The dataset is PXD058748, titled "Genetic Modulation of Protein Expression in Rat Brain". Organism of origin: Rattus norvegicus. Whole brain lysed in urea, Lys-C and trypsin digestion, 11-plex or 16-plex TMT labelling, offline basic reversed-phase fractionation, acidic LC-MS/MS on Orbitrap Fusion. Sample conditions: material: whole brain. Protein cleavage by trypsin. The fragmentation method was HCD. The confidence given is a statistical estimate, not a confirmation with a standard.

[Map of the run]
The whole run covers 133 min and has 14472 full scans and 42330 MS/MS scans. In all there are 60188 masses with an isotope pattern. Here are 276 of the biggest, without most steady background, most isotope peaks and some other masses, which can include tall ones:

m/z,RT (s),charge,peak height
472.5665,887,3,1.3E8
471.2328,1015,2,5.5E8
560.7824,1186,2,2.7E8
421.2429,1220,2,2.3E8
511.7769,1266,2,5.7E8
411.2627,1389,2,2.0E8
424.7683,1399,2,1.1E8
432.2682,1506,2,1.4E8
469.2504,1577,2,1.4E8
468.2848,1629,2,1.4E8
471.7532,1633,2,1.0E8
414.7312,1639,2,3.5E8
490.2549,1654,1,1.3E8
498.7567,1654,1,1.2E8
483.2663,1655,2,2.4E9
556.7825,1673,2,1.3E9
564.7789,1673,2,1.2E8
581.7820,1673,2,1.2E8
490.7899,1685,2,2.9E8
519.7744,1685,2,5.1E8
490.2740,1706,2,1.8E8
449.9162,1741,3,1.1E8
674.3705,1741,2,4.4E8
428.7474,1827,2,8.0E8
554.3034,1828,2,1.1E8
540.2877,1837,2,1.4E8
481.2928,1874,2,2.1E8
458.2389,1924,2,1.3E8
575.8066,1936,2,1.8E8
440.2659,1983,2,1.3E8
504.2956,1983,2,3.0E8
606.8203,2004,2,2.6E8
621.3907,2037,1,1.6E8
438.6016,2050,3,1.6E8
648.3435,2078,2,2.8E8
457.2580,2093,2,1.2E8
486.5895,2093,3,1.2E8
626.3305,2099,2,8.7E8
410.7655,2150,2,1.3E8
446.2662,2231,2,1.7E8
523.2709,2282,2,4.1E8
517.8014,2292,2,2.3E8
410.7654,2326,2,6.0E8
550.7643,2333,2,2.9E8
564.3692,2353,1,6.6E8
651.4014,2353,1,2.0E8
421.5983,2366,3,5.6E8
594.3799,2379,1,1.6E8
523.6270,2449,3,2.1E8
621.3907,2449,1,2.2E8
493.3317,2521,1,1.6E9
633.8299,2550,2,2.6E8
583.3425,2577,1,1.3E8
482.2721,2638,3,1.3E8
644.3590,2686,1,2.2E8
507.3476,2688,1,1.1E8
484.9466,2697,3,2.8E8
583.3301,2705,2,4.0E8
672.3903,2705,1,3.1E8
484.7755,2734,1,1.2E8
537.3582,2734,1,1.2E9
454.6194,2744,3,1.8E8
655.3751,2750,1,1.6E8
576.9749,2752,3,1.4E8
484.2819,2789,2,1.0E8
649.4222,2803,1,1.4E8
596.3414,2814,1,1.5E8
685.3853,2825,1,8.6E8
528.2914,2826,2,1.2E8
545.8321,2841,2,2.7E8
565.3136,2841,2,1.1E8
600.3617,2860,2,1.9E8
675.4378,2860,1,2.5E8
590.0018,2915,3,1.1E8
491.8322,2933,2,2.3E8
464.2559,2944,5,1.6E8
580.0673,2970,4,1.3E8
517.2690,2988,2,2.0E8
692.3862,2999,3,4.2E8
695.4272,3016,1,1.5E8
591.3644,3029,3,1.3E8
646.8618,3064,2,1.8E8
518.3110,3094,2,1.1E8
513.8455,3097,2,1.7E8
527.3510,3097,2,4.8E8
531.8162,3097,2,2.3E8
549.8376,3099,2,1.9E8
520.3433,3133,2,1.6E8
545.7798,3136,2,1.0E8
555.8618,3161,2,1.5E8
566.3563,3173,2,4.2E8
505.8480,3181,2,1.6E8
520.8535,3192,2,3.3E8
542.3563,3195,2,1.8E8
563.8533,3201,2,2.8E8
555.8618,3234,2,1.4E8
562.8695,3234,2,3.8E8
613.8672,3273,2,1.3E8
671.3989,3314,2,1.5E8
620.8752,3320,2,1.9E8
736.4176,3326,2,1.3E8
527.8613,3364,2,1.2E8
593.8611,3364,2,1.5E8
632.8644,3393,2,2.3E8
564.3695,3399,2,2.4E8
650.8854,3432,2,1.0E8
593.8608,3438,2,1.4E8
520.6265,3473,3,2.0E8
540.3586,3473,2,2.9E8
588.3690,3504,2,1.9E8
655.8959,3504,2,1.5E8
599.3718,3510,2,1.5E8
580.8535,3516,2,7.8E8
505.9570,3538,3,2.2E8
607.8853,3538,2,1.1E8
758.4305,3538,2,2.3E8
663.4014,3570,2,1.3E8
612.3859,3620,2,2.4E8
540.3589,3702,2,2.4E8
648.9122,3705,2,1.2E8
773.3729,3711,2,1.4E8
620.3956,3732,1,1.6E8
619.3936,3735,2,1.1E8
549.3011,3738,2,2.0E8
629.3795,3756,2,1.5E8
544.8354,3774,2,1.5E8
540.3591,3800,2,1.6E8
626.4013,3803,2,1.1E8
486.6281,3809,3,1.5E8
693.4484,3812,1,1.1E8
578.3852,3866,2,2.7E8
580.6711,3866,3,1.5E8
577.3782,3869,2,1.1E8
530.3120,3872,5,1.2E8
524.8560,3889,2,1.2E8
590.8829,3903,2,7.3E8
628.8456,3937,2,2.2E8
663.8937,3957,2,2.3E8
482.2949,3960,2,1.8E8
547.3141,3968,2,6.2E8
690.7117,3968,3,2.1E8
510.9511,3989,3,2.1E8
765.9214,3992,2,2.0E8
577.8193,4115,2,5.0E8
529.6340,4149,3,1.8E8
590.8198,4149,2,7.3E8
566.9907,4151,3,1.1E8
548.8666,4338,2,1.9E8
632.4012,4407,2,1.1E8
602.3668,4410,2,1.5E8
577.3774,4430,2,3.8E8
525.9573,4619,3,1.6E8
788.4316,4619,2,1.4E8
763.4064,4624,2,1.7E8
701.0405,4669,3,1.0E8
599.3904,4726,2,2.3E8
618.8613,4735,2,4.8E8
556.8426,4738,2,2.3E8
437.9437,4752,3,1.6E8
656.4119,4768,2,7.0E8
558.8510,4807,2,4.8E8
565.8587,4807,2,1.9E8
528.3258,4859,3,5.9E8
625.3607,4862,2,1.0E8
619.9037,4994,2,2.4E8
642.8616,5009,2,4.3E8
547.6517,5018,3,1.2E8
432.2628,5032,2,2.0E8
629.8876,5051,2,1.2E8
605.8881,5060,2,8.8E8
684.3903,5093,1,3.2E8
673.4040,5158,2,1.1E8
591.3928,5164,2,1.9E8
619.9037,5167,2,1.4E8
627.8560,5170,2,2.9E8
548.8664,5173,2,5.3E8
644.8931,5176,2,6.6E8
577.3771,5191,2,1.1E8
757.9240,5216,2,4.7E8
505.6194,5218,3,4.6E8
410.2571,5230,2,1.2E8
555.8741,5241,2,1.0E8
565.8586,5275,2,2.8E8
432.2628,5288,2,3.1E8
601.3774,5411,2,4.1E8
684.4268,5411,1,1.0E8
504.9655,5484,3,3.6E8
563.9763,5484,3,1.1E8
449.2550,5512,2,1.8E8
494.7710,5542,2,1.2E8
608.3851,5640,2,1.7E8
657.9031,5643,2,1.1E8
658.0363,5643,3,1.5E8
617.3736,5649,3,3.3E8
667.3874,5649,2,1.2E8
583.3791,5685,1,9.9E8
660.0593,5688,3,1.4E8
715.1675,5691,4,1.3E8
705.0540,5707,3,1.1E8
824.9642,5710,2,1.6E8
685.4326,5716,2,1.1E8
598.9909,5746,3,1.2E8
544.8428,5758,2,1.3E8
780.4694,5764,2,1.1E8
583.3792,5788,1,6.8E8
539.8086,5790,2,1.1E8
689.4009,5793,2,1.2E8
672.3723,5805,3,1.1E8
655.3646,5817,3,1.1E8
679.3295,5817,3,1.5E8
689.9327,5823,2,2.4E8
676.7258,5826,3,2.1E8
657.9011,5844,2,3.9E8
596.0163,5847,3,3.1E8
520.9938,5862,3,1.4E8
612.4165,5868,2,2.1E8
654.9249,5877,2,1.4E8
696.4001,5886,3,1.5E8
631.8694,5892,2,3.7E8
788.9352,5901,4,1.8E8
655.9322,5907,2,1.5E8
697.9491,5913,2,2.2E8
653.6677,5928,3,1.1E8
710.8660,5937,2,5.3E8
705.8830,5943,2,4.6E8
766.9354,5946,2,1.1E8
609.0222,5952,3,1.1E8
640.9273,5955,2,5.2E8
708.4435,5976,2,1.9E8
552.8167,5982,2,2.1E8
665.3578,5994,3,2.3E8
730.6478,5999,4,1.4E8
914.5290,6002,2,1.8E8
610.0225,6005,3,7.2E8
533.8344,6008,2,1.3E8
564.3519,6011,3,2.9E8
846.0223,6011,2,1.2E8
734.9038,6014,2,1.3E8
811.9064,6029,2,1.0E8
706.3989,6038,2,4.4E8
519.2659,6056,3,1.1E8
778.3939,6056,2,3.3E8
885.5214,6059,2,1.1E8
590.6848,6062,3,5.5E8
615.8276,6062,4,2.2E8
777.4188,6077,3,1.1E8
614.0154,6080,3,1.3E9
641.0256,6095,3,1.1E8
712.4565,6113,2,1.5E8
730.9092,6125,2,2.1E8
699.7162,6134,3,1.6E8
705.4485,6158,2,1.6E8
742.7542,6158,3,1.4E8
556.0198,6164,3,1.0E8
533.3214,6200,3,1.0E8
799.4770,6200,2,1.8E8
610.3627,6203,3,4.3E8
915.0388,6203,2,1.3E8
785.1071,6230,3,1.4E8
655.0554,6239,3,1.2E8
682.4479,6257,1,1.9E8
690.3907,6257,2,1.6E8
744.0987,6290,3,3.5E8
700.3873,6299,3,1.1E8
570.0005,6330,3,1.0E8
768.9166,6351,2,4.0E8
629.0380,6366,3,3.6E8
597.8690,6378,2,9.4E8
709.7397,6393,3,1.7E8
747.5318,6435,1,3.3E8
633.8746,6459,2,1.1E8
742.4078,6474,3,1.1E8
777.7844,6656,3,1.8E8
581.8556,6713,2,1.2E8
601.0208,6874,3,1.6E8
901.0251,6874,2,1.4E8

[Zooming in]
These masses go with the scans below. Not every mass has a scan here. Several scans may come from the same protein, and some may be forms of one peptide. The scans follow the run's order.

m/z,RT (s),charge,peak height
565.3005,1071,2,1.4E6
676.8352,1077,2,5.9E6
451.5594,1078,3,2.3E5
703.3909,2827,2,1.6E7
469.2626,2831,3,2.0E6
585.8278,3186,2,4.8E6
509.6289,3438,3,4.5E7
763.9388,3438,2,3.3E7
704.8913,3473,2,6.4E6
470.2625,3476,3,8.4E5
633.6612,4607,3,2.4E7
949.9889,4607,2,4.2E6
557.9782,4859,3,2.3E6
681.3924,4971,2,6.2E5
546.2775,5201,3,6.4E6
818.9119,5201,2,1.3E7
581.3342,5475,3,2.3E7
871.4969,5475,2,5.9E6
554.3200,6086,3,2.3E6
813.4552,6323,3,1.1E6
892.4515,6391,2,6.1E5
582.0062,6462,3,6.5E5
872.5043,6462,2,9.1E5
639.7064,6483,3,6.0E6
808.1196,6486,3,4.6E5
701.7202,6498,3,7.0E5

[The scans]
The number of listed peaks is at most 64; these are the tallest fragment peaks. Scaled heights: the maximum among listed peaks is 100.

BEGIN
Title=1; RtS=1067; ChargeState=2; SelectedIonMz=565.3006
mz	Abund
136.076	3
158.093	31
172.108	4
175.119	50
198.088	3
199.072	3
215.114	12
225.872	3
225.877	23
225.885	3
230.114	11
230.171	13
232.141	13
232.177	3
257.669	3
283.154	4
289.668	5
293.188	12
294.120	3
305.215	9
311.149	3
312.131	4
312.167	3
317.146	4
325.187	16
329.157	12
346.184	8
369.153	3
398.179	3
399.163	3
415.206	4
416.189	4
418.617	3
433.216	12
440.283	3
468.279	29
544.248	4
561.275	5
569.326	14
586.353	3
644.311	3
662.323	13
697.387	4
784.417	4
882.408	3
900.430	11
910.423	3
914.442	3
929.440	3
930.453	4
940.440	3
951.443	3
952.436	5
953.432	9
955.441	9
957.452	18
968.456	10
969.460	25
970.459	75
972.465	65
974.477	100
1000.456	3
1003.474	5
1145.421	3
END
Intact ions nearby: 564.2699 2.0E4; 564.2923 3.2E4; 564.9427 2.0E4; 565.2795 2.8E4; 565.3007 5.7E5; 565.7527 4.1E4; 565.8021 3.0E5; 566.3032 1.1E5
Candidate peptides: {"(tmtpro)-YTQSNGR": "99%"}
From: Proteasome subunit alpha type-7 (Psma7, P48004)
Peaks accounted for:
Imm-Y 136.076
y1-NH3 158.093
y1 175.119
y2-NH3 215.114
y2 232.141
tag ion 305.215
internal TQS 317.146
y3-NH3 329.157
y3 346.184
y4-H2O 415.206
y4-NH3 416.189
y4 433.216
a1 440.283
b1 468.279
y5-NH3 544.248
y5 561.275
b2 569.326
y6-H2O 644.311
y6 662.323
b3 697.387
b4 784.417

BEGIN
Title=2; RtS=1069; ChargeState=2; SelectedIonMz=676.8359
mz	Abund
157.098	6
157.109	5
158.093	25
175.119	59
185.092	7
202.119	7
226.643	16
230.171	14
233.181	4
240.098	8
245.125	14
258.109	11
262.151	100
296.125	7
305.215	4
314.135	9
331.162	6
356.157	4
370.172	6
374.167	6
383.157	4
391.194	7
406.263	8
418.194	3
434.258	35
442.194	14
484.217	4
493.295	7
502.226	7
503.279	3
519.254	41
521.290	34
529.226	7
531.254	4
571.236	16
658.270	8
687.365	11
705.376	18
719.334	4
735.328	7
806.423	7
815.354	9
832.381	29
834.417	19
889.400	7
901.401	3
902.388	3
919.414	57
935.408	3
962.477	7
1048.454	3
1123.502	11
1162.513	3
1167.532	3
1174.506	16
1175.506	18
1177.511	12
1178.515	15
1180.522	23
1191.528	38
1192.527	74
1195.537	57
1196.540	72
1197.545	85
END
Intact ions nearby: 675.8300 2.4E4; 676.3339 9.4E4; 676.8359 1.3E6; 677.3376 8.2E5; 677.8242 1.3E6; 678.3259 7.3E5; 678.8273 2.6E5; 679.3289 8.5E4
Candidate peptides: {"(tmtpro)-ESPSEQESR": "99%"}
From: Calmin (Clmn, A0A8I5ZQ75)
Peaks accounted for:
internal SP-CO 157.098
y1-H2O 157.109
y1-NH3 158.093
y1 175.119
internal SP 185.092
internal EQ-H2O 240.098
y2-NH3 245.125
internal EQ 258.109
y2 262.151
internal PSE-H2O 296.125
tag ion 305.215
internal PSE 314.135
y3-NH3 374.167
y3 391.194
a1 406.263
b1 434.258
internal PSEQ 442.194
a2 493.295
y4-NH3 502.226
b2-H2O 503.279
y4 519.254
b2 521.290
internal PSEQE 571.236
internal PSEQES 658.270
b4-H2O 687.365
b4 705.376
y6 735.328
a5 806.423
y7-NH3 815.354
y7 832.381
b5 834.417
y8-H2O 901.401
y8-NH3 902.388
y8 919.414
b6 962.477

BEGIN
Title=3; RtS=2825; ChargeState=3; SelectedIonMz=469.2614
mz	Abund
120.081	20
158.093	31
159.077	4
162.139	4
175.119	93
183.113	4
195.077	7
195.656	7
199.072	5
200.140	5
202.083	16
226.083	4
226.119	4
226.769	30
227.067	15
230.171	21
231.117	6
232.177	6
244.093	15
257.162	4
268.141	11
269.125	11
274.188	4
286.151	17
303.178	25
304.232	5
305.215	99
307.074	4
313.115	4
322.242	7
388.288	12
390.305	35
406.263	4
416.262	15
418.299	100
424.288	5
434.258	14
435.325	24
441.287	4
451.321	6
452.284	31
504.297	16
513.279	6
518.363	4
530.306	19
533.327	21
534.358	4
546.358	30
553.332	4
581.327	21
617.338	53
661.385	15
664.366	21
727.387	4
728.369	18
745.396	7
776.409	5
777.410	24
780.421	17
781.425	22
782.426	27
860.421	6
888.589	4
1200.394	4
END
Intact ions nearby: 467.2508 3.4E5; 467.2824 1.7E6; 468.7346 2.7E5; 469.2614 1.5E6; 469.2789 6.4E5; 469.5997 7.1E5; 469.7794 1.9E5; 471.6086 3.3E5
Candidate peptides: {"(tmtpro)-LQDQSNIQR": "99%"}
From: Alpha-1-macroglobulin (A1m, Q63041)
Peaks accounted for:
y1-NH3 158.093
y1 175.119
internal SN 202.083
internal QD 244.093
y2-NH3 286.151
y2 303.178
tag ion 305.215
a1 390.305
y3 416.262
b1 418.299
y4-NH3 513.279
a2 518.363
y4 530.306
b2 546.358
y5 617.338
b3 661.385
y6-H2O 727.387
y6-NH3 728.369
y6 745.396
y7 860.421

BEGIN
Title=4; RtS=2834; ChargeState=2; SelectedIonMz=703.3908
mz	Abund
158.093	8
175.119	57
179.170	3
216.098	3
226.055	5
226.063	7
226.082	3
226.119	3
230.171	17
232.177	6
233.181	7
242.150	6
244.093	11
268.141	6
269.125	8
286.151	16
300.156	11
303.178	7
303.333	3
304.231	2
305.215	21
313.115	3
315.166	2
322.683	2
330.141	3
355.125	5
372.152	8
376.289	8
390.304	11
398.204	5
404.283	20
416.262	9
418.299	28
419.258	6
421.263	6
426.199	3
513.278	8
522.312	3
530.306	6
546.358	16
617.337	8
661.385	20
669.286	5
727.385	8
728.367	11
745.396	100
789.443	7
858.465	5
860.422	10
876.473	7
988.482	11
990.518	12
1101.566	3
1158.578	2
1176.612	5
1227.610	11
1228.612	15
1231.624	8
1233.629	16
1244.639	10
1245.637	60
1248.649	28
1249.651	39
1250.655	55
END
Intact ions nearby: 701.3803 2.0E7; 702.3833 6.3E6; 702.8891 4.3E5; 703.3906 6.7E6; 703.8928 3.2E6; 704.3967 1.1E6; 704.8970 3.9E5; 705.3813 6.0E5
Same neutral mass as scan 3, in a different charge state and at about the same time. Recurring here: that scan's b3, y1, y2, y3, y4, y5, y6 and y7.
Candidate peptides: {"(tmtpro)-LQDQSNIQR": "99%"}
From: Alpha-1-macroglobulin (A1m, Q63041)
Peaks accounted for:
y1-NH3 158.093
y1 175.119
internal QS 216.098
internal IQ 242.150
internal QD 244.093
y2-NH3 286.151
y2 303.178
tag ion 305.215
internal SNI 315.166
internal QSN 330.141
internal QDQ 372.152
a1 390.304
y3 416.262
b1 418.299
y4-NH3 513.278
y4 530.306
b2 546.358
y5 617.337
b3 661.385
y6-H2O 727.385
y6-NH3 728.367
y6 745.396
b4 789.443
b5-H2O 858.465
y7 860.422
b5 876.473
y8 988.482
b6 990.518

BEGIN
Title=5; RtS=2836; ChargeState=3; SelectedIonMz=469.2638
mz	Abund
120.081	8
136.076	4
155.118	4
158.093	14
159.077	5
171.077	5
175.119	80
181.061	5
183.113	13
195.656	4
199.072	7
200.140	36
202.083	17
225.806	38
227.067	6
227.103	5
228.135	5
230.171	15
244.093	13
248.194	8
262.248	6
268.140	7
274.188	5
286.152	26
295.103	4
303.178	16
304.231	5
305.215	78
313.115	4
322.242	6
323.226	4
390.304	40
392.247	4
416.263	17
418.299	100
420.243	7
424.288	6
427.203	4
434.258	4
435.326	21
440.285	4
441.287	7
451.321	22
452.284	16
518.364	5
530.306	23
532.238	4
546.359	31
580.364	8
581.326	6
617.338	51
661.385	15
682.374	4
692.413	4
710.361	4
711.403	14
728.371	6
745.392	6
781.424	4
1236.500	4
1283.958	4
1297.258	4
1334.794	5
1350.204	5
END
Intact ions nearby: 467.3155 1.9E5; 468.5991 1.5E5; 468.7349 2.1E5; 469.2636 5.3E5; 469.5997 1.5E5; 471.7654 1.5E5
The same neutral mass as scan 4, in a different charge state and at about the same time. The peaks in common include scan 4's b2, b3, y1, y2, y3, y4, y5 and y6.
Candidate peptides: {"(tmtpro)-LQDQSNIQR": "99%"}
From: Alpha-1-macroglobulin (A1m, Q63041)
Peaks accounted for:
y1-NH3 158.093
y1 175.119
internal NI-CO 200.140
internal SN 202.083
internal NI 228.135
internal QD 244.093
y2-NH3 286.152
y2 303.178
tag ion 305.215
a1 390.304
y3 416.263
b1 418.299
a2 518.364
y4 530.306
b2 546.359
y5 617.338
b3 661.385
y6-NH3 728.371
y6 745.392

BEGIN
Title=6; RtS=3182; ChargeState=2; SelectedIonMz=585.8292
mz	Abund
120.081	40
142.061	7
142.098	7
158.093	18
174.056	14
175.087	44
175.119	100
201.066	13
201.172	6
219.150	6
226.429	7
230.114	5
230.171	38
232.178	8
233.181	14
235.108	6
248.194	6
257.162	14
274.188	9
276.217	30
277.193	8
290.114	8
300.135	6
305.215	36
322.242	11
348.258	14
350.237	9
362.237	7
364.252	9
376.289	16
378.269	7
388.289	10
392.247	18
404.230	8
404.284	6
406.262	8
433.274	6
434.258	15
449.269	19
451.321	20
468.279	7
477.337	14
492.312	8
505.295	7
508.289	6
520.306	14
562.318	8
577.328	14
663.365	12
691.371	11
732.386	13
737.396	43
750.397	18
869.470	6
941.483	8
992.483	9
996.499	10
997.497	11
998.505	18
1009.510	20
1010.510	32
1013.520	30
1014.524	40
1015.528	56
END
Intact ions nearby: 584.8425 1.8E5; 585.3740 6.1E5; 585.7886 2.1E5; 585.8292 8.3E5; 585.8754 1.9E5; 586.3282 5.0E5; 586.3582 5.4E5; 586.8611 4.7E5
Candidate peptides: {"(tmtpro)-EAGTSFVR": "99%"}
From: Phosphoinositide phospholipase C (Plcd3, A0ABK0LMR7)
Peaks accounted for:
Imm-F 120.081
y1-NH3 158.093
y1 175.119
internal AGT 230.114
y2-NH3 257.162
y2 274.188
tag ion 305.215
y3-NH3 404.230
a1 406.262
b1 434.258
b2 505.295
y4 508.289
b3 562.318
b4 663.365
b5-H2O 732.386
y7 737.396
b5 750.397

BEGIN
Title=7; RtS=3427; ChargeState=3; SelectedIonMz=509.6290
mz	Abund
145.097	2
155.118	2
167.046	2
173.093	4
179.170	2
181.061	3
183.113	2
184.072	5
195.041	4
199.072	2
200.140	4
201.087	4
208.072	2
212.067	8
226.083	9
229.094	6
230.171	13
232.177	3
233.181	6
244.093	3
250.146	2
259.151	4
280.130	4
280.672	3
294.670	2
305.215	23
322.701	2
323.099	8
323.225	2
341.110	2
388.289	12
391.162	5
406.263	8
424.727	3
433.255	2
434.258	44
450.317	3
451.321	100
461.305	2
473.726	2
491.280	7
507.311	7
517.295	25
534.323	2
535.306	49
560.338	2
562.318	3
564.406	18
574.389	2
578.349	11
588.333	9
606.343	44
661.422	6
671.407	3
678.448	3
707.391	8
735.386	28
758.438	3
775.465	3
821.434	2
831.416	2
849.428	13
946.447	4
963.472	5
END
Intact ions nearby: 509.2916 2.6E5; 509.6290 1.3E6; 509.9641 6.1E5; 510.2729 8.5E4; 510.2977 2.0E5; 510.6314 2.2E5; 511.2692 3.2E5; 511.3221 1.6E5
Candidate peptides: {"(tmtpro)-ETAENNLK(tmtpro)": "99%"}
From: Heat shock protein 105 kDa (Hsph1, Q66HA8)
Peaks accounted for:
internal TA-CO 145.097
internal TA 173.093
internal AE 201.087
internal EN-H2O 226.083
internal NN 229.094
internal EN 244.093
tag ion 305.215
a1 406.263
b1 434.258
y1 451.321
a2 507.311
b2-H2O 517.295
b2 535.306
y2 564.406
a3 578.349
b3-H2O 588.333
b3 606.343
y3-NH3 661.422
y3 678.448
a4 707.391
b4 735.386
y4-NH3 775.465
a5 821.434
b5-H2O 831.416
b5 849.428
b6-NH3 946.447
b6 963.472

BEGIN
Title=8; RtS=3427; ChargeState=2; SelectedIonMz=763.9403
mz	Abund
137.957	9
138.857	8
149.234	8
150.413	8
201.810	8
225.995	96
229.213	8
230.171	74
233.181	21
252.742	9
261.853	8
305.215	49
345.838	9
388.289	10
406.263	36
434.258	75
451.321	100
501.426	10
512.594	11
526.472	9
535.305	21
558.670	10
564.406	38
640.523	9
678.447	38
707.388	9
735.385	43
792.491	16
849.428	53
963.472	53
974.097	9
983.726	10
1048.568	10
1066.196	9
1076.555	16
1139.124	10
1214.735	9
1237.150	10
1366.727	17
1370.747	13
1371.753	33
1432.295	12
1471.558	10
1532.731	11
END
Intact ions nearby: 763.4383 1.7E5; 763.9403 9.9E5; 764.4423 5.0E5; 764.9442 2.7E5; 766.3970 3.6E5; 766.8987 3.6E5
Same neutral mass as scan 7, at another charge and at about the same time. Shared peaks include scan 7's b1, b2, b4, b5, b6, y1, y2 and y3.
Candidate peptides: {"(tmtpro)-ETAENNLK(tmtpro)": "99%"}
From: Heat shock protein 105 kDa (Hsph1, Q66HA8)
Peaks accounted for:
tag ion 305.215
a1 406.263
b1 434.258
y1 451.321
b2 535.305
y2 564.406
y3 678.447
a4 707.388
b4 735.385
y4 792.491
b5 849.428
b6 963.472
b7 1076.555

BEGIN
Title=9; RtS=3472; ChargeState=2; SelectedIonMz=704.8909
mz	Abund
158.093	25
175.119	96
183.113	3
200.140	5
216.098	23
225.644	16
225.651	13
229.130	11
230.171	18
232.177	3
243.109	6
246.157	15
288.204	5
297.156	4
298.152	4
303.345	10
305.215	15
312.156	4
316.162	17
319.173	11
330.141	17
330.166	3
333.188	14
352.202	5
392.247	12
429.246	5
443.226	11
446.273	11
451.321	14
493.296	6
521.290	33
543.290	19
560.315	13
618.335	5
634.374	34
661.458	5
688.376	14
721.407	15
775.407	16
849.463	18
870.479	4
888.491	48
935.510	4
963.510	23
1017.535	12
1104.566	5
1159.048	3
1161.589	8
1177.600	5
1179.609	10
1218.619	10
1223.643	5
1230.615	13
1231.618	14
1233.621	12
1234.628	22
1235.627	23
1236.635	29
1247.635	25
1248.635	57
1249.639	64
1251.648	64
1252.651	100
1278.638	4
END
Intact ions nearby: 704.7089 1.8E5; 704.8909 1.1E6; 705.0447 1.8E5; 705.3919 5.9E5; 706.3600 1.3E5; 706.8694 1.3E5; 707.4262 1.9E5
Candidate peptides: {"(tmtpro)-SELSQNISAR": "99%"}
From: WD repeat domain 11 (Wdr11, A0A8I6ACB1)
Peaks accounted for:
y1-NH3 158.093
y1 175.119
internal SQ 216.098
y2-NH3 229.130
internal QN 243.109
y2 246.157
tag ion 305.215
internal ELS-H2O 312.156
y3-NH3 316.162
internal SQN 330.141
internal ELS 330.166
y3 333.188
b1 392.247
y4-NH3 429.246
internal LSQN 443.226
y4 446.273
a2 493.296
b2 521.290
y5-NH3 543.290
y5 560.315
b3 634.374
y6 688.376
b4 721.407
y7 775.407
b5 849.463
y8-H2O 870.479
y8 888.491
a6 935.510
b6 963.510
y9 1017.535

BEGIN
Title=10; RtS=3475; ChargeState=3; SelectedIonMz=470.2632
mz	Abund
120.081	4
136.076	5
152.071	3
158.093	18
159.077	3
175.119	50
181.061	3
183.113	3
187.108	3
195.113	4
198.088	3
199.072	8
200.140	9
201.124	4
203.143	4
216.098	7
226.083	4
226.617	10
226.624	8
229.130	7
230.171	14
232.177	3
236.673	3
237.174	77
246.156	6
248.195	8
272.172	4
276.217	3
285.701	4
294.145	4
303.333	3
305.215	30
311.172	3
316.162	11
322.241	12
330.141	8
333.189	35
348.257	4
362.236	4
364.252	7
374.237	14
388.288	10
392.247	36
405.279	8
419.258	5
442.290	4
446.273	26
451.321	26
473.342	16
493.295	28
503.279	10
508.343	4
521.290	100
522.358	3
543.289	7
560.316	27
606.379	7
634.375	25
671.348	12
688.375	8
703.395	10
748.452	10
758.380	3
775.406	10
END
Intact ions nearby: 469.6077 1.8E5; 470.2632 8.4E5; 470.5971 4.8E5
Same neutral mass as scan 9, in a different charge state and at about the same time. Recurring here: scan 9's b3, y1, y2, y3, y4, y5, y6 and y7.
Candidate peptides: {"(tmtpro)-SELSQNISAR": "99%"}
From: WD repeat domain 11 (Wdr11, A0A8I6ACB1)
Peaks accounted for:
y1-NH3 158.093
internal SA 159.077
y1 175.119
internal LS-H2O 183.113
internal SQ-H2O 198.088
internal LS 201.124
internal SQ 216.098
y2-NH3 229.130
y2 246.156
tag ion 305.215
y3-NH3 316.162
internal SQN 330.141
y3 333.189
a1 364.252
b1 392.247
y4 446.273
a2 493.295
b2-H2O 503.279
b2 521.290
y5-NH3 543.289
y5 560.316
a3 606.379
b3 634.375
y6-NH3 671.348
y6 688.375
b4-H2O 703.395
y7-NH3 758.380
y7 775.406

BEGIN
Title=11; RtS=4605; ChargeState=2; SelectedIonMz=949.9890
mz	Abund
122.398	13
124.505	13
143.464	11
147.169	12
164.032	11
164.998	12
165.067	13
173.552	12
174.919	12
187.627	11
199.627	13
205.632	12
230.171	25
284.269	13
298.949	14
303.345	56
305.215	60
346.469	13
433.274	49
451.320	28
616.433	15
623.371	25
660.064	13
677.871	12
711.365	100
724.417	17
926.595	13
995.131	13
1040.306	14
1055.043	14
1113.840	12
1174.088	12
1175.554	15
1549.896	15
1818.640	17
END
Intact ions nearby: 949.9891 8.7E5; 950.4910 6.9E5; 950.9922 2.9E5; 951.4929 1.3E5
Candidate peptides: {"(tmtpro)-QYDVSYDTGDK(tmtpro)": "98%"}
From: Glutamate decarboxylase 1 (Gad1, P18088)
Peaks accounted for:
tag ion 305.215
b1 433.274
y1 451.320
y3 623.371
b3 711.365
y4 724.417
b7 1175.554

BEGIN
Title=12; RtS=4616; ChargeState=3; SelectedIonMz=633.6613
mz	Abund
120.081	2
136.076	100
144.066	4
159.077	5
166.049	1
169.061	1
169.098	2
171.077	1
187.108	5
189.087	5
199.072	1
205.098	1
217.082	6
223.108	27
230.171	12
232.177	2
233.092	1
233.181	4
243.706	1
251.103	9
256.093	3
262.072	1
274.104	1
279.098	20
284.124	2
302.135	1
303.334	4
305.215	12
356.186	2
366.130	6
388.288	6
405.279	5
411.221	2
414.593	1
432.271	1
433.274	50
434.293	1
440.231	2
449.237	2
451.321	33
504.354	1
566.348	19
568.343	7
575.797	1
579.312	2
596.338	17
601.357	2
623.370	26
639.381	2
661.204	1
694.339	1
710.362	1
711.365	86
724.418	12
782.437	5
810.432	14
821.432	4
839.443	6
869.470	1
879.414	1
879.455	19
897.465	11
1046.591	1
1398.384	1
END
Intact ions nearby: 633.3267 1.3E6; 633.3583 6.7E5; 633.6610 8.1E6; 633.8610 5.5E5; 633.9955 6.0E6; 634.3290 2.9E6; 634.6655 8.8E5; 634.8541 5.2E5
The same neutral mass as scan 11, at another charge and at about the same time. Recurring here: that scan's b1, b3, y1, y3 and y4.
Candidate peptides: {"(tmtpro)-QYDVSYDTGDK(tmtpro)": "99%"}
From: Glutamate decarboxylase 1 (Gad1, P18088)
Peaks accounted for:
Imm-Y 136.076
internal TG 159.077
internal VS-H2O 169.098
internal VS 187.108
internal DT-CO 189.087
internal DT-H2O 199.072
internal DT 217.082
internal SY-CO 223.108
internal SY-H2O 233.092
internal SY 251.103
internal DTG-H2O 256.093
internal DTG 274.104
internal YD 279.098
internal DVS-H2O 284.124
internal DVS 302.135
tag ion 305.215
internal SYD 366.130
a1 405.279
y5-H2O++ 411.221
b1 433.274
y1-NH3 434.293
y1 451.321
y2 566.348
a2 568.343
b2-NH3 579.312
b2 596.338
y3 623.370
b3-NH3 694.339
b3 711.365
y4 724.418
a4 782.437
b4 810.432
y5-H2O 821.432
y5 839.443
a5 869.470
b5-H2O 879.455
b5 897.465

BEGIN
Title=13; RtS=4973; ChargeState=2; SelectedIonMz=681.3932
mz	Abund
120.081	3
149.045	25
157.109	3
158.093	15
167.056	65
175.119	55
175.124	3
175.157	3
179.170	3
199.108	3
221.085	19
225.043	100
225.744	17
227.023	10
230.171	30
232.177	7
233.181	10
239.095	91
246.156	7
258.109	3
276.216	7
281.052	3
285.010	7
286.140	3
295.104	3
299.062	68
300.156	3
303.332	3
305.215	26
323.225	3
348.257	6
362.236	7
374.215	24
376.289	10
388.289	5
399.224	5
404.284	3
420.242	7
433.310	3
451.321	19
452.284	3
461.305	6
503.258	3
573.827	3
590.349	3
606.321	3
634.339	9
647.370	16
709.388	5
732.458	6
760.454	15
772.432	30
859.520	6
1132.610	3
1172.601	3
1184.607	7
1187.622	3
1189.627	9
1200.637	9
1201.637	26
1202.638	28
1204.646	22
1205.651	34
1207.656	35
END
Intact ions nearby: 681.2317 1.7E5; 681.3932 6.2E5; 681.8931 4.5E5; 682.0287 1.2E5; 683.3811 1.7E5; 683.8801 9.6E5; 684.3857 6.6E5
Candidate peptides: {"(tmtpro)-GVEGLVEQAR": "99%"}
From: Intraflagellar transport protein 172 homolog (Ift172, Q9JKU3)
Peaks accounted for:
y1-H2O 157.109
y1-NH3 158.093
y1 175.119
y2 246.156
tag ion 305.215
b1 362.236
y3 374.215
a2 433.310
b2 461.305
y4 503.258
b3 590.349
b4 647.370
a5 732.458
b5 760.454
y7 772.432
b6 859.520

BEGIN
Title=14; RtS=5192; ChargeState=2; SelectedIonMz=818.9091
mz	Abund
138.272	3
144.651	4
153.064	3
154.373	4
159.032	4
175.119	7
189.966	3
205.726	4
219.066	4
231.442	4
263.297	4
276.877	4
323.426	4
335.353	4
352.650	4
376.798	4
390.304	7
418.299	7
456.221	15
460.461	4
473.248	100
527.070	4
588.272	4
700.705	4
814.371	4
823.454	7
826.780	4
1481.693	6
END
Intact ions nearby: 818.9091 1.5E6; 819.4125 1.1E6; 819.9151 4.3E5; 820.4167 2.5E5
Candidate peptides: {"(tmtpro)-LFEEPEDPSNR": "90%"}
From: Serine/threonine-protein phosphatase 2A 55 kDa regulatory subunit B alpha isoform (Ppp2r2a, P36876) (or a close relative)
Peaks accounted for:
y1 175.119
a1 390.304
b1 418.299
y4-NH3 456.221
y4 473.248
y5 588.272
y7 814.371
b4 823.454

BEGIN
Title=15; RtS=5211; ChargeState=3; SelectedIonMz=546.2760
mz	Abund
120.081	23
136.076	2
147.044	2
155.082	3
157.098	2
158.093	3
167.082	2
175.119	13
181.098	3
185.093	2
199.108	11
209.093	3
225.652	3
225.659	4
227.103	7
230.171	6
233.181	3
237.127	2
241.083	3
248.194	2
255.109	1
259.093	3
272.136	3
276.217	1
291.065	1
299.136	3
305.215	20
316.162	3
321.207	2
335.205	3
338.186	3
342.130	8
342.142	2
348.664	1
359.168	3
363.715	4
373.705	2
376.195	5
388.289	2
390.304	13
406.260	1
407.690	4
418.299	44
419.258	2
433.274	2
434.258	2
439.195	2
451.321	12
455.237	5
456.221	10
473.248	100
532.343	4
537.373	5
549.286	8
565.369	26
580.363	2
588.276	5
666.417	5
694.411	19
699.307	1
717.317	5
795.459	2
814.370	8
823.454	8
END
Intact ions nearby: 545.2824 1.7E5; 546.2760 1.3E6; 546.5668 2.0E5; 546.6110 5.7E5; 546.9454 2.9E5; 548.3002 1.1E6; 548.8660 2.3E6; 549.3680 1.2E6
The same neutral mass as scan 14, at another charge and at about the same time. Recurring here: that scan's b1, b4, y1, y4, y5 and y7.
Candidate peptides: {"(tmtpro)-LFEEPEDPSNR": "99%"}
From: Serine/threonine-protein phosphatase 2A 55 kDa regulatory subunit B alpha isoform (Ppp2r2a, P36876) (or a close relative)
Peaks accounted for:
Imm-F 120.081
internal PS-CO 157.098
y1-NH3 158.093
internal PS-H2O 167.082
y1 175.119
internal PS 185.093
internal EP-CO 199.108
internal EP-H2O 209.093
internal EP 227.103
y4++ 237.127
internal EE-H2O 241.083
internal EE 259.093
y2-NH3 272.136
internal PSN 299.136
tag ion 305.215
internal PED 342.130
y3 376.195
a1 390.304
y7++ 407.690
b1 418.299
y4-H2O 455.237
y4-NH3 456.221
y4 473.248
a2 537.373
b2 565.369
y5 588.276
a3 666.417
b3 694.411
y6-H2O 699.307
y6 717.317
a4 795.459
y7 814.370
b4 823.454

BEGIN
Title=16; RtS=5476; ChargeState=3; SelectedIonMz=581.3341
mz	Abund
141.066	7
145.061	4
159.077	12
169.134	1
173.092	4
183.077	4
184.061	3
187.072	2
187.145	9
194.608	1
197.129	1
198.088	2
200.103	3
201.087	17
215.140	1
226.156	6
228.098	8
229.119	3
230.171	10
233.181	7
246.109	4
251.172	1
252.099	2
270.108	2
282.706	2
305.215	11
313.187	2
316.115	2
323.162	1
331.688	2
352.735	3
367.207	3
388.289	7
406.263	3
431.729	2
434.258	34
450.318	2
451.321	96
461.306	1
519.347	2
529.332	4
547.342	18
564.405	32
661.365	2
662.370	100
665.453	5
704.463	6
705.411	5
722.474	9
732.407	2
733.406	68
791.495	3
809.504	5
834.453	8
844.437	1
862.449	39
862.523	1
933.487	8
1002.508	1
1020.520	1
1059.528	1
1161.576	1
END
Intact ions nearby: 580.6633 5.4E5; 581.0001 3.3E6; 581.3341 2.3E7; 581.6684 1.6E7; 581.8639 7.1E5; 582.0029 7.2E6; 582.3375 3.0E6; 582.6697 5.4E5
Candidate peptides: {"(tmtpro)-ELDAEASGTLK(tmtpro)": "99%"}
From: Protein unc-13 homolog A (Unc13a, Q62768)
Peaks accounted for:
internal AS-H2O 141.066
internal SG 145.061
internal AS 159.077
internal AE-CO 173.092
internal AE-H2O 183.077
internal DA 187.072
internal TL-CO 187.145
internal TL-H2O 197.129
internal AE 201.087
internal TL 215.140
internal SGT-H2O 228.098
internal LD 229.119
internal SGT 246.109
y2++ 282.706
tag ion 305.215
internal DAE 316.115
y4-H2O++ 352.735
a1 406.263
b1 434.258
y1 451.321
a2 519.347
b2-H2O 529.332
b2 547.342
y2 564.405
b3 662.370
y3 665.453
y4-H2O 704.463
a4 705.411
y4 722.474
b4 733.406
y5-H2O 791.495
y5 809.504
a5 834.453
b5-H2O 844.437
b5 862.449
b6 933.487
b7-H2O 1002.508
b7 1020.520
b8-H2O 1059.528

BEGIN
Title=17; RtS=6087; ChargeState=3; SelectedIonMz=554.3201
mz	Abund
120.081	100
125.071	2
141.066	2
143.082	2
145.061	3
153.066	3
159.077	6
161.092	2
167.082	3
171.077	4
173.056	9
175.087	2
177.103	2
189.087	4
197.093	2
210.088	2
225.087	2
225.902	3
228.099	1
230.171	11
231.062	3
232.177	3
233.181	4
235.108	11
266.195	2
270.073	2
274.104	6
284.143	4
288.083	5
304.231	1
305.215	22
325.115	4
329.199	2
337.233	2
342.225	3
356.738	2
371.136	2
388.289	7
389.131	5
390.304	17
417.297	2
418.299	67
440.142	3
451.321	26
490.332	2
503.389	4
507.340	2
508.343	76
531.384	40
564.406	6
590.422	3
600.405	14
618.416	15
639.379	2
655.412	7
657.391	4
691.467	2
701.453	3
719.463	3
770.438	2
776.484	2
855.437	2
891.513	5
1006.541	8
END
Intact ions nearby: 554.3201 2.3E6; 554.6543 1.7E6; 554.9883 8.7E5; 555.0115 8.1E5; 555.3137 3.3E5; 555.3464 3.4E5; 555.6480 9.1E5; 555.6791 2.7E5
Candidate peptides: {"(tmtpro)-LLSTGDDFGK(tmtpro)": "99%"}
From: Echinoderm microtubule-associated protein-like 1 (Eml1, Q4V8C3)
Peaks accounted for:
Imm-F 120.081
internal TG-H2O 141.066
internal GD-CO 145.061
internal TG 159.077
internal ST-CO 161.092
internal ST-H2O 171.077
internal GD 173.056
internal ST 189.087
internal DD 231.062
internal TGD 274.104
internal GDD 288.083
tag ion 305.215
internal TGDD 389.131
a1 390.304
b1 418.299
y1 451.321
y2-H2O 490.332
a2 503.389
y2 508.343
b2 531.384
a3 590.422
b3-H2O 600.405
b3 618.416
y3 655.412
a4 691.467
b4-H2O 701.453
b4 719.463
y4 770.438
b5 776.484
b6 891.513
b7 1006.541

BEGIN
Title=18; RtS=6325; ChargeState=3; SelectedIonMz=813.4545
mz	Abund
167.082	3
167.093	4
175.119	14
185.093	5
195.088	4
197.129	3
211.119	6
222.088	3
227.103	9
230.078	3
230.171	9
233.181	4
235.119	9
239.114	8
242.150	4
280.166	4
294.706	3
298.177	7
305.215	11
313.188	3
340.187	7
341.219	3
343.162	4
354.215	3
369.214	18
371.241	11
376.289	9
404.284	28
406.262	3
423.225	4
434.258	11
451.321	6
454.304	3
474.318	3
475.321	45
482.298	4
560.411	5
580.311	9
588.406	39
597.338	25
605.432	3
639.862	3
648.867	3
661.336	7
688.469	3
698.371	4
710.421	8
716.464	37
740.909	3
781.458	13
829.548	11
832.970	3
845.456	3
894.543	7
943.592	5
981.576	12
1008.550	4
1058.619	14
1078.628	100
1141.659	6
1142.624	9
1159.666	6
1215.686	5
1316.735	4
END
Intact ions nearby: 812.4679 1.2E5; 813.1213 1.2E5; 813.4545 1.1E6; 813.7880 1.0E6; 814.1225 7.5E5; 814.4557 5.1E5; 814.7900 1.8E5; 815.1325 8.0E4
Candidate peptides: {"(tmtpro)-VAIQLNDTHPSLAIPELM(ox)R": "98%"}
From: Alpha-1,4 glucan phosphorylase (Pygm, G3V8V3)
Peaks accounted for:
internal PS-H2O 167.082
y1 175.119
internal PS 185.093
internal TH-CO 211.119
internal PE 227.103
internal ND 230.078
internal HP 235.119
internal TH 239.114
internal IQ 242.150
internal PSL-H2O 280.166
internal PSL 298.177
tag ion 305.215
internal AIQ 313.188
internal IPE 340.187
internal LND 343.162
internal PSLA 369.214
y3-CH4SO 371.241
a1 376.289
b1 404.284
b2 475.321
internal PSLAI 482.298
a3 560.411
b3 588.406
y5-CH4SO 597.338
b9-H2O++ 639.862
b9++ 648.867
y5 661.336
a4 688.469
y6-CH4SO 710.421
b4 716.464
b11++ 740.909
y7-CH4SO 781.458
b5 829.548
b13++ 832.970
y7 845.456
y8-CH4SO 894.543
b6 943.592
y9-CH4SO 981.576
b7 1058.619
y10-CH4SO 1078.628
b8-H2O 1141.659
y10 1142.624
b8 1159.666
y11-CH4SO 1215.686
y12-CH4SO 1316.735

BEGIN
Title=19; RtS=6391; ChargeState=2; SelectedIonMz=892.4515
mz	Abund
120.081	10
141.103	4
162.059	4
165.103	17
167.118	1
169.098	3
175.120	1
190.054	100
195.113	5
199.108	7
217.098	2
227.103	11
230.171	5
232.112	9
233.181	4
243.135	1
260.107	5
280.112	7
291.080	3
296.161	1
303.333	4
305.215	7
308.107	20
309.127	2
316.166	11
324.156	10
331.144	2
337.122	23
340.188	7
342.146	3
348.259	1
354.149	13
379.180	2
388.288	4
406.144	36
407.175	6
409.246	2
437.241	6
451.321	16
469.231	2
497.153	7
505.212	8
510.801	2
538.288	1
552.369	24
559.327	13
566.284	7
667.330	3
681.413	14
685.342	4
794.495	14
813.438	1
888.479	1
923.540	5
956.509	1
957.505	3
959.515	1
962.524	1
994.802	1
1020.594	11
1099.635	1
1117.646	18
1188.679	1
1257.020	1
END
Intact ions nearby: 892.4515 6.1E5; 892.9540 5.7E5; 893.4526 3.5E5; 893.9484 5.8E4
Candidate peptides: {"(ac)-M(ox)FC(cam)VAPPELETK(tmtpro)": "99%"}
From: Phosphoribosyl pyrophosphate synthase-associated protein 2 (Prpsap2, O08618)
Peaks accounted for:
Imm-F 120.081
internal AP-CO 141.103
a1 162.059
internal PP-CO 167.118
internal AP 169.098
b1 190.054
internal PP 195.113
internal PE-CO 199.108
internal PE 227.103
internal C(cam)V-CO 232.112
internal EL 243.135
internal C(cam)V 260.107
internal FC(cam)-CO 280.112
tag ion 305.215
internal FC(cam) 308.107
a2 309.127
internal PPE 324.156
internal C(cam)VA 331.144
b2 337.122
internal PEL 340.188
internal FC(cam)V 407.175
internal PPEL 437.241
y1 451.321
internal PELE 469.231
b3 497.153
y6++ 510.801
y2 552.369
y7++ 559.327
internal PPELE 566.284
internal PPELET 667.330
y3 681.413
y4 794.495
y5 923.540
y6 1020.594
y7-H2O 1099.635
y7 1117.646
y8 1188.679

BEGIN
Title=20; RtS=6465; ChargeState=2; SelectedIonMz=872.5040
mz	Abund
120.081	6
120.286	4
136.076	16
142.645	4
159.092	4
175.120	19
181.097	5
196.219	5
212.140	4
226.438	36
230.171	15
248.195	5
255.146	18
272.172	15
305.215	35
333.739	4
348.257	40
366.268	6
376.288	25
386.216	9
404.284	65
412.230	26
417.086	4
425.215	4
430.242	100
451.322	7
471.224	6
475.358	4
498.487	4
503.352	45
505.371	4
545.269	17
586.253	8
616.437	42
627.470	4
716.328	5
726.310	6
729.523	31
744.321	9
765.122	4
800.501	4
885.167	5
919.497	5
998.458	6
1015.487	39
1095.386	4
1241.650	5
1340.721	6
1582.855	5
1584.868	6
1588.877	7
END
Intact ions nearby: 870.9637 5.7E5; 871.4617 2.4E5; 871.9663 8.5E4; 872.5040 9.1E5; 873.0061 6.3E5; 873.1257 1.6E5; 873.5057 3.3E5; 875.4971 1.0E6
Candidate peptides: {"(tmtpro)-VVIIPPFEDGTPR": "99%"}
From: Signal-induced proliferation-associated 1 like 3 (Sipa1l3, F1LYG2)
Peaks accounted for:
Imm-F 120.081
y1 175.120
y2-NH3 255.146
y2 272.172
tag ion 305.215
a1 376.288
b1 404.284
y4-H2O 412.230
y4 430.242
internal PPFE 471.224
a2 475.358
b2 503.352
y5 545.269
internal PPFED 586.253
b3 616.437
b4 729.523
y9-NH3 998.458
y9 1015.487
y11 1241.650
y12 1340.721

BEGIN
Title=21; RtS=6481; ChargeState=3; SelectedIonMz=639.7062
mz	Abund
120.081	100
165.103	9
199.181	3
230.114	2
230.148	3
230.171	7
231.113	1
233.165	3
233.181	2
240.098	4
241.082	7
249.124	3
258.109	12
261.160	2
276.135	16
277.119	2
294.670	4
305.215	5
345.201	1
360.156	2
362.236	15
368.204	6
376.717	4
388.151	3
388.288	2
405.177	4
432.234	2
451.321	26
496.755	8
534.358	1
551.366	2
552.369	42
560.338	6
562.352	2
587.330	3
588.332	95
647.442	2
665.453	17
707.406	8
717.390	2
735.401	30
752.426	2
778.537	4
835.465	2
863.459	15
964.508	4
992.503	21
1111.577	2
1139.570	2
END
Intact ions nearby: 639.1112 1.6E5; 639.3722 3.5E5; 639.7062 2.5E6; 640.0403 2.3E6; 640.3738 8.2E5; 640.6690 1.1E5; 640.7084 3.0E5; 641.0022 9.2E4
Candidate peptides: {"(tmtpro)-GPEFQEFLLTK(tmtpro)": "99%"}
From: Rap1 GTPase-activating protein (Rap1gap, A0A8I5ZN32)
Peaks accounted for:
Imm-F 120.081
internal QE-CO 230.114
internal FL-CO 233.165
internal QE-H2O 240.098
internal EF-CO 249.124
internal QE 258.109
internal FL 261.160
internal FQ 276.135
internal EF 277.119
tag ion 305.215
b1 362.236
internal EFQ 405.177
y1 451.321
y2-H2O 534.358
y2 552.369
a3 560.338
b3 588.332
y3-H2O 647.442
y3 665.453
a4 707.406
b4-H2O 717.390
b4 735.401
y4 778.537
a5 835.465
b5 863.459
a6 964.508
b6 992.503
a7 1111.577
b7 1139.570

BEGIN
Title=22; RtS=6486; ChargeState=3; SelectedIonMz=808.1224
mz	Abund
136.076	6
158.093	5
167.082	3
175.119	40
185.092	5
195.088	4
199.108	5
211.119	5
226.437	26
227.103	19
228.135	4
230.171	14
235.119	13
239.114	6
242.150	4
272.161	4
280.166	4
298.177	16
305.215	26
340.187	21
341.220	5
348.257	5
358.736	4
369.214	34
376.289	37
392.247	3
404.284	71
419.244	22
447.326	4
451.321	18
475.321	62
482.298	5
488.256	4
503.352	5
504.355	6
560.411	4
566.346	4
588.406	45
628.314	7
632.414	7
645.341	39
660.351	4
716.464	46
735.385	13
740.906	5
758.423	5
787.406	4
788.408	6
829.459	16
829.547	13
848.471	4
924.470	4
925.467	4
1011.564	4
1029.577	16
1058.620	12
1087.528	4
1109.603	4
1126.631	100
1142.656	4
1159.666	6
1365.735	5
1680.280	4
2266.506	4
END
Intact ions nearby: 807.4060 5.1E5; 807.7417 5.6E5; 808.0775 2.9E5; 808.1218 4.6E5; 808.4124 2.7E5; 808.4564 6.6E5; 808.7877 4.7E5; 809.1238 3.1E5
Compared with scan 18, this peptide measures about 16.00 Da lighter. The peaks in common include that scan's b2, b3, b4, b5, b7, b8, b11++ and y1. Shifted by that mass: scan 18's y5 to 645.341, y7 to 829.459, y10 to 1126.631.
Candidate peptides: {"(tmtpro)-VAIQLNDTHPSLAIPELMR": "99%"}
From: Alpha-1,4 glucan phosphorylase (Pygm, G3V8V3)
Peaks accounted for:
y1-NH3 158.093
internal PS-H2O 167.082
y1 175.119
internal PS 185.092
internal PE-CO 199.108
internal TH-CO 211.119
internal PE 227.103
internal LN 228.135
internal HP 235.119
internal TH 239.114
internal IQ 242.150
internal SLA 272.161
internal PSL-H2O 280.166
internal PSL 298.177
tag ion 305.215
internal IPE 340.187
internal PSLA 369.214
a1 376.289
b1 404.284
y3 419.244
a2 447.326
b2 475.321
internal PSLAI 482.298
a3 560.411
b3 588.406
y5-NH3 628.314
y5 645.341
b4 716.464
b11++ 740.906
y6 758.423
y14-H2O++ 788.408
y7 829.459
b5 829.547
y9-H2O 1011.564
y9 1029.577
b7 1058.620
y10-NH3 1109.603
y10 1126.631
b8 1159.666
Probably mixed in: (tmtpro)-SIDDLEDQLYHQLEQNR/3 at m/z 807.41, with b4 735.385, y6 787.406, b5 848.471, y7 924.470, y8 1087.528

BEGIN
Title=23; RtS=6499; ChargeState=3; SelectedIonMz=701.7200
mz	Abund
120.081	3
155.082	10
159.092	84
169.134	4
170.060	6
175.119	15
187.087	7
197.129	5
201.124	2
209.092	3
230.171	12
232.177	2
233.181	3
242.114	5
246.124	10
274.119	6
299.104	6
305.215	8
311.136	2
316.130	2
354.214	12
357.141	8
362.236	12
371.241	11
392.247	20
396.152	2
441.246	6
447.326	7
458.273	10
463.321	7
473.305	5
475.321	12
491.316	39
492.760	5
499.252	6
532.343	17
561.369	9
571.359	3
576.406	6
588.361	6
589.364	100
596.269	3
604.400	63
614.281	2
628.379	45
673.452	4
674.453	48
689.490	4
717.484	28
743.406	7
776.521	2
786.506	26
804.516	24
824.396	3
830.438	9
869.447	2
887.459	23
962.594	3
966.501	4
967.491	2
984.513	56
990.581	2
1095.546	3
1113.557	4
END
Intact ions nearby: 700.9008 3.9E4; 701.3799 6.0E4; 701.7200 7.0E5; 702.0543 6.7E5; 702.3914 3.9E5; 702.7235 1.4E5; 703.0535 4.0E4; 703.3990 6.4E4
Candidate peptides: {"(tmtpro)-SVLLSWEPGSDGLSPVR": "99%"}
From: Sidekick cell adhesion molecule 2 (Sdk2, A0A0G2K999)
Peaks accounted for:
internal PG 155.082
Imm-W 159.092
internal PV-CO 169.134
y1 175.119
internal PV 197.129
internal LS 201.124
internal PGS 242.114
internal SW-CO 246.124
internal SW 274.119
tag ion 305.215
internal WE 316.130
y3-NH3 354.214
internal PGSD 357.141
y3 371.241
b1 392.247
y4-NH3 441.246
y4 458.273
a2 463.321
b2-H2O 473.305
b2 491.316
y10++ 492.760
y5 571.359
a3 576.406
b3 604.400
y6 628.379
a4 689.490
b4 717.484
y7 743.406
a5 776.521
b5-H2O 786.506
b5 804.516
y8 830.438
y9-H2O 869.447
y9 887.459
y10-H2O 966.501
y10-NH3 967.491
y10 984.513
y11-H2O 1095.546
y11 1113.557

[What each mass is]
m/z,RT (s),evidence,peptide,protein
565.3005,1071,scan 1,(tmtpro)-YTQSNGR,Psma7
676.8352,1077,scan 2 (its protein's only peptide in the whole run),(tmtpro)-ESPSEQESR,Clmn (rests on one peptide)
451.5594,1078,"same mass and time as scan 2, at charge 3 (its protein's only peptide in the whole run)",(tmtpro)-ESPSEQESR,Clmn (rests on one peptide)
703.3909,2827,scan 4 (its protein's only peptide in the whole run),(tmtpro)-LQDQSNIQR,A1m (rests on one peptide)
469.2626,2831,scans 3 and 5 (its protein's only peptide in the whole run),(tmtpro)-LQDQSNIQR,A1m (rests on one peptide)
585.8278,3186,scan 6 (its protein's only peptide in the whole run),(tmtpro)-EAGTSFVR,Plcd3 (rests on one peptide)
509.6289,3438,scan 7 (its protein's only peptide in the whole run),(tmtpro)-ETAENNLK(tmtpro),Hsph1 (rests on one peptide)
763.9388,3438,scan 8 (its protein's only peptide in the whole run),(tmtpro)-ETAENNLK(tmtpro),Hsph1 (rests on one peptide)
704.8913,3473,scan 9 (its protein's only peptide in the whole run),(tmtpro)-SELSQNISAR,Wdr11 (rests on one peptide)
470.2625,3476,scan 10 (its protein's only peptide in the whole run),(tmtpro)-SELSQNISAR,Wdr11 (rests on one peptide)
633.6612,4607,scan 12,(tmtpro)-QYDVSYDTGDK(tmtpro),Gad1
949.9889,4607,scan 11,(tmtpro)-QYDVSYDTGDK(tmtpro),Gad1
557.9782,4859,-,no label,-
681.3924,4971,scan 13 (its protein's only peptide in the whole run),(tmtpro)-GVEGLVEQAR,Ift172 (rests on one peptide)
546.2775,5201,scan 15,(tmtpro)-LFEEPEDPSNR,Ppp2r2a (or a close relative)
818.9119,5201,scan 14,(tmtpro)-LFEEPEDPSNR,Ppp2r2a (or a close relative)
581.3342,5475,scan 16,(tmtpro)-ELDAEASGTLK(tmtpro),Unc13a
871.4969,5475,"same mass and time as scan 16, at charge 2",(tmtpro)-ELDAEASGTLK(tmtpro),Unc13a
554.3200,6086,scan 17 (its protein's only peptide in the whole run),(tmtpro)-LLSTGDDFGK(tmtpro),Eml1 (rests on one peptide)
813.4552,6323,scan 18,(tmtpro)-VAIQLNDTHPSLAIPELM(ox)R,Pygm
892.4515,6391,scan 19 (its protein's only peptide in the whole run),(ac)-M(ox)FC(cam)VAPPELETK(tmtpro),Prpsap2 (rests on one peptide)
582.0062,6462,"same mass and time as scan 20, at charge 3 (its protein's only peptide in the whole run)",(tmtpro)-VVIIPPFEDGTPR,Sipa1l3 (rests on one peptide)
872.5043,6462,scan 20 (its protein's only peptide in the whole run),(tmtpro)-VVIIPPFEDGTPR,Sipa1l3 (rests on one peptide)
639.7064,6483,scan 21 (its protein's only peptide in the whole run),(tmtpro)-GPEFQEFLLTK(tmtpro),Rap1gap (rests on one peptide)
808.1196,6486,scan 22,(tmtpro)-VAIQLNDTHPSLAIPELMR,Pygm
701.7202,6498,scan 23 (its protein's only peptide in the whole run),(tmtpro)-SVLLSWEPGSDGLSPVR,Sdk2 (rests on one peptide)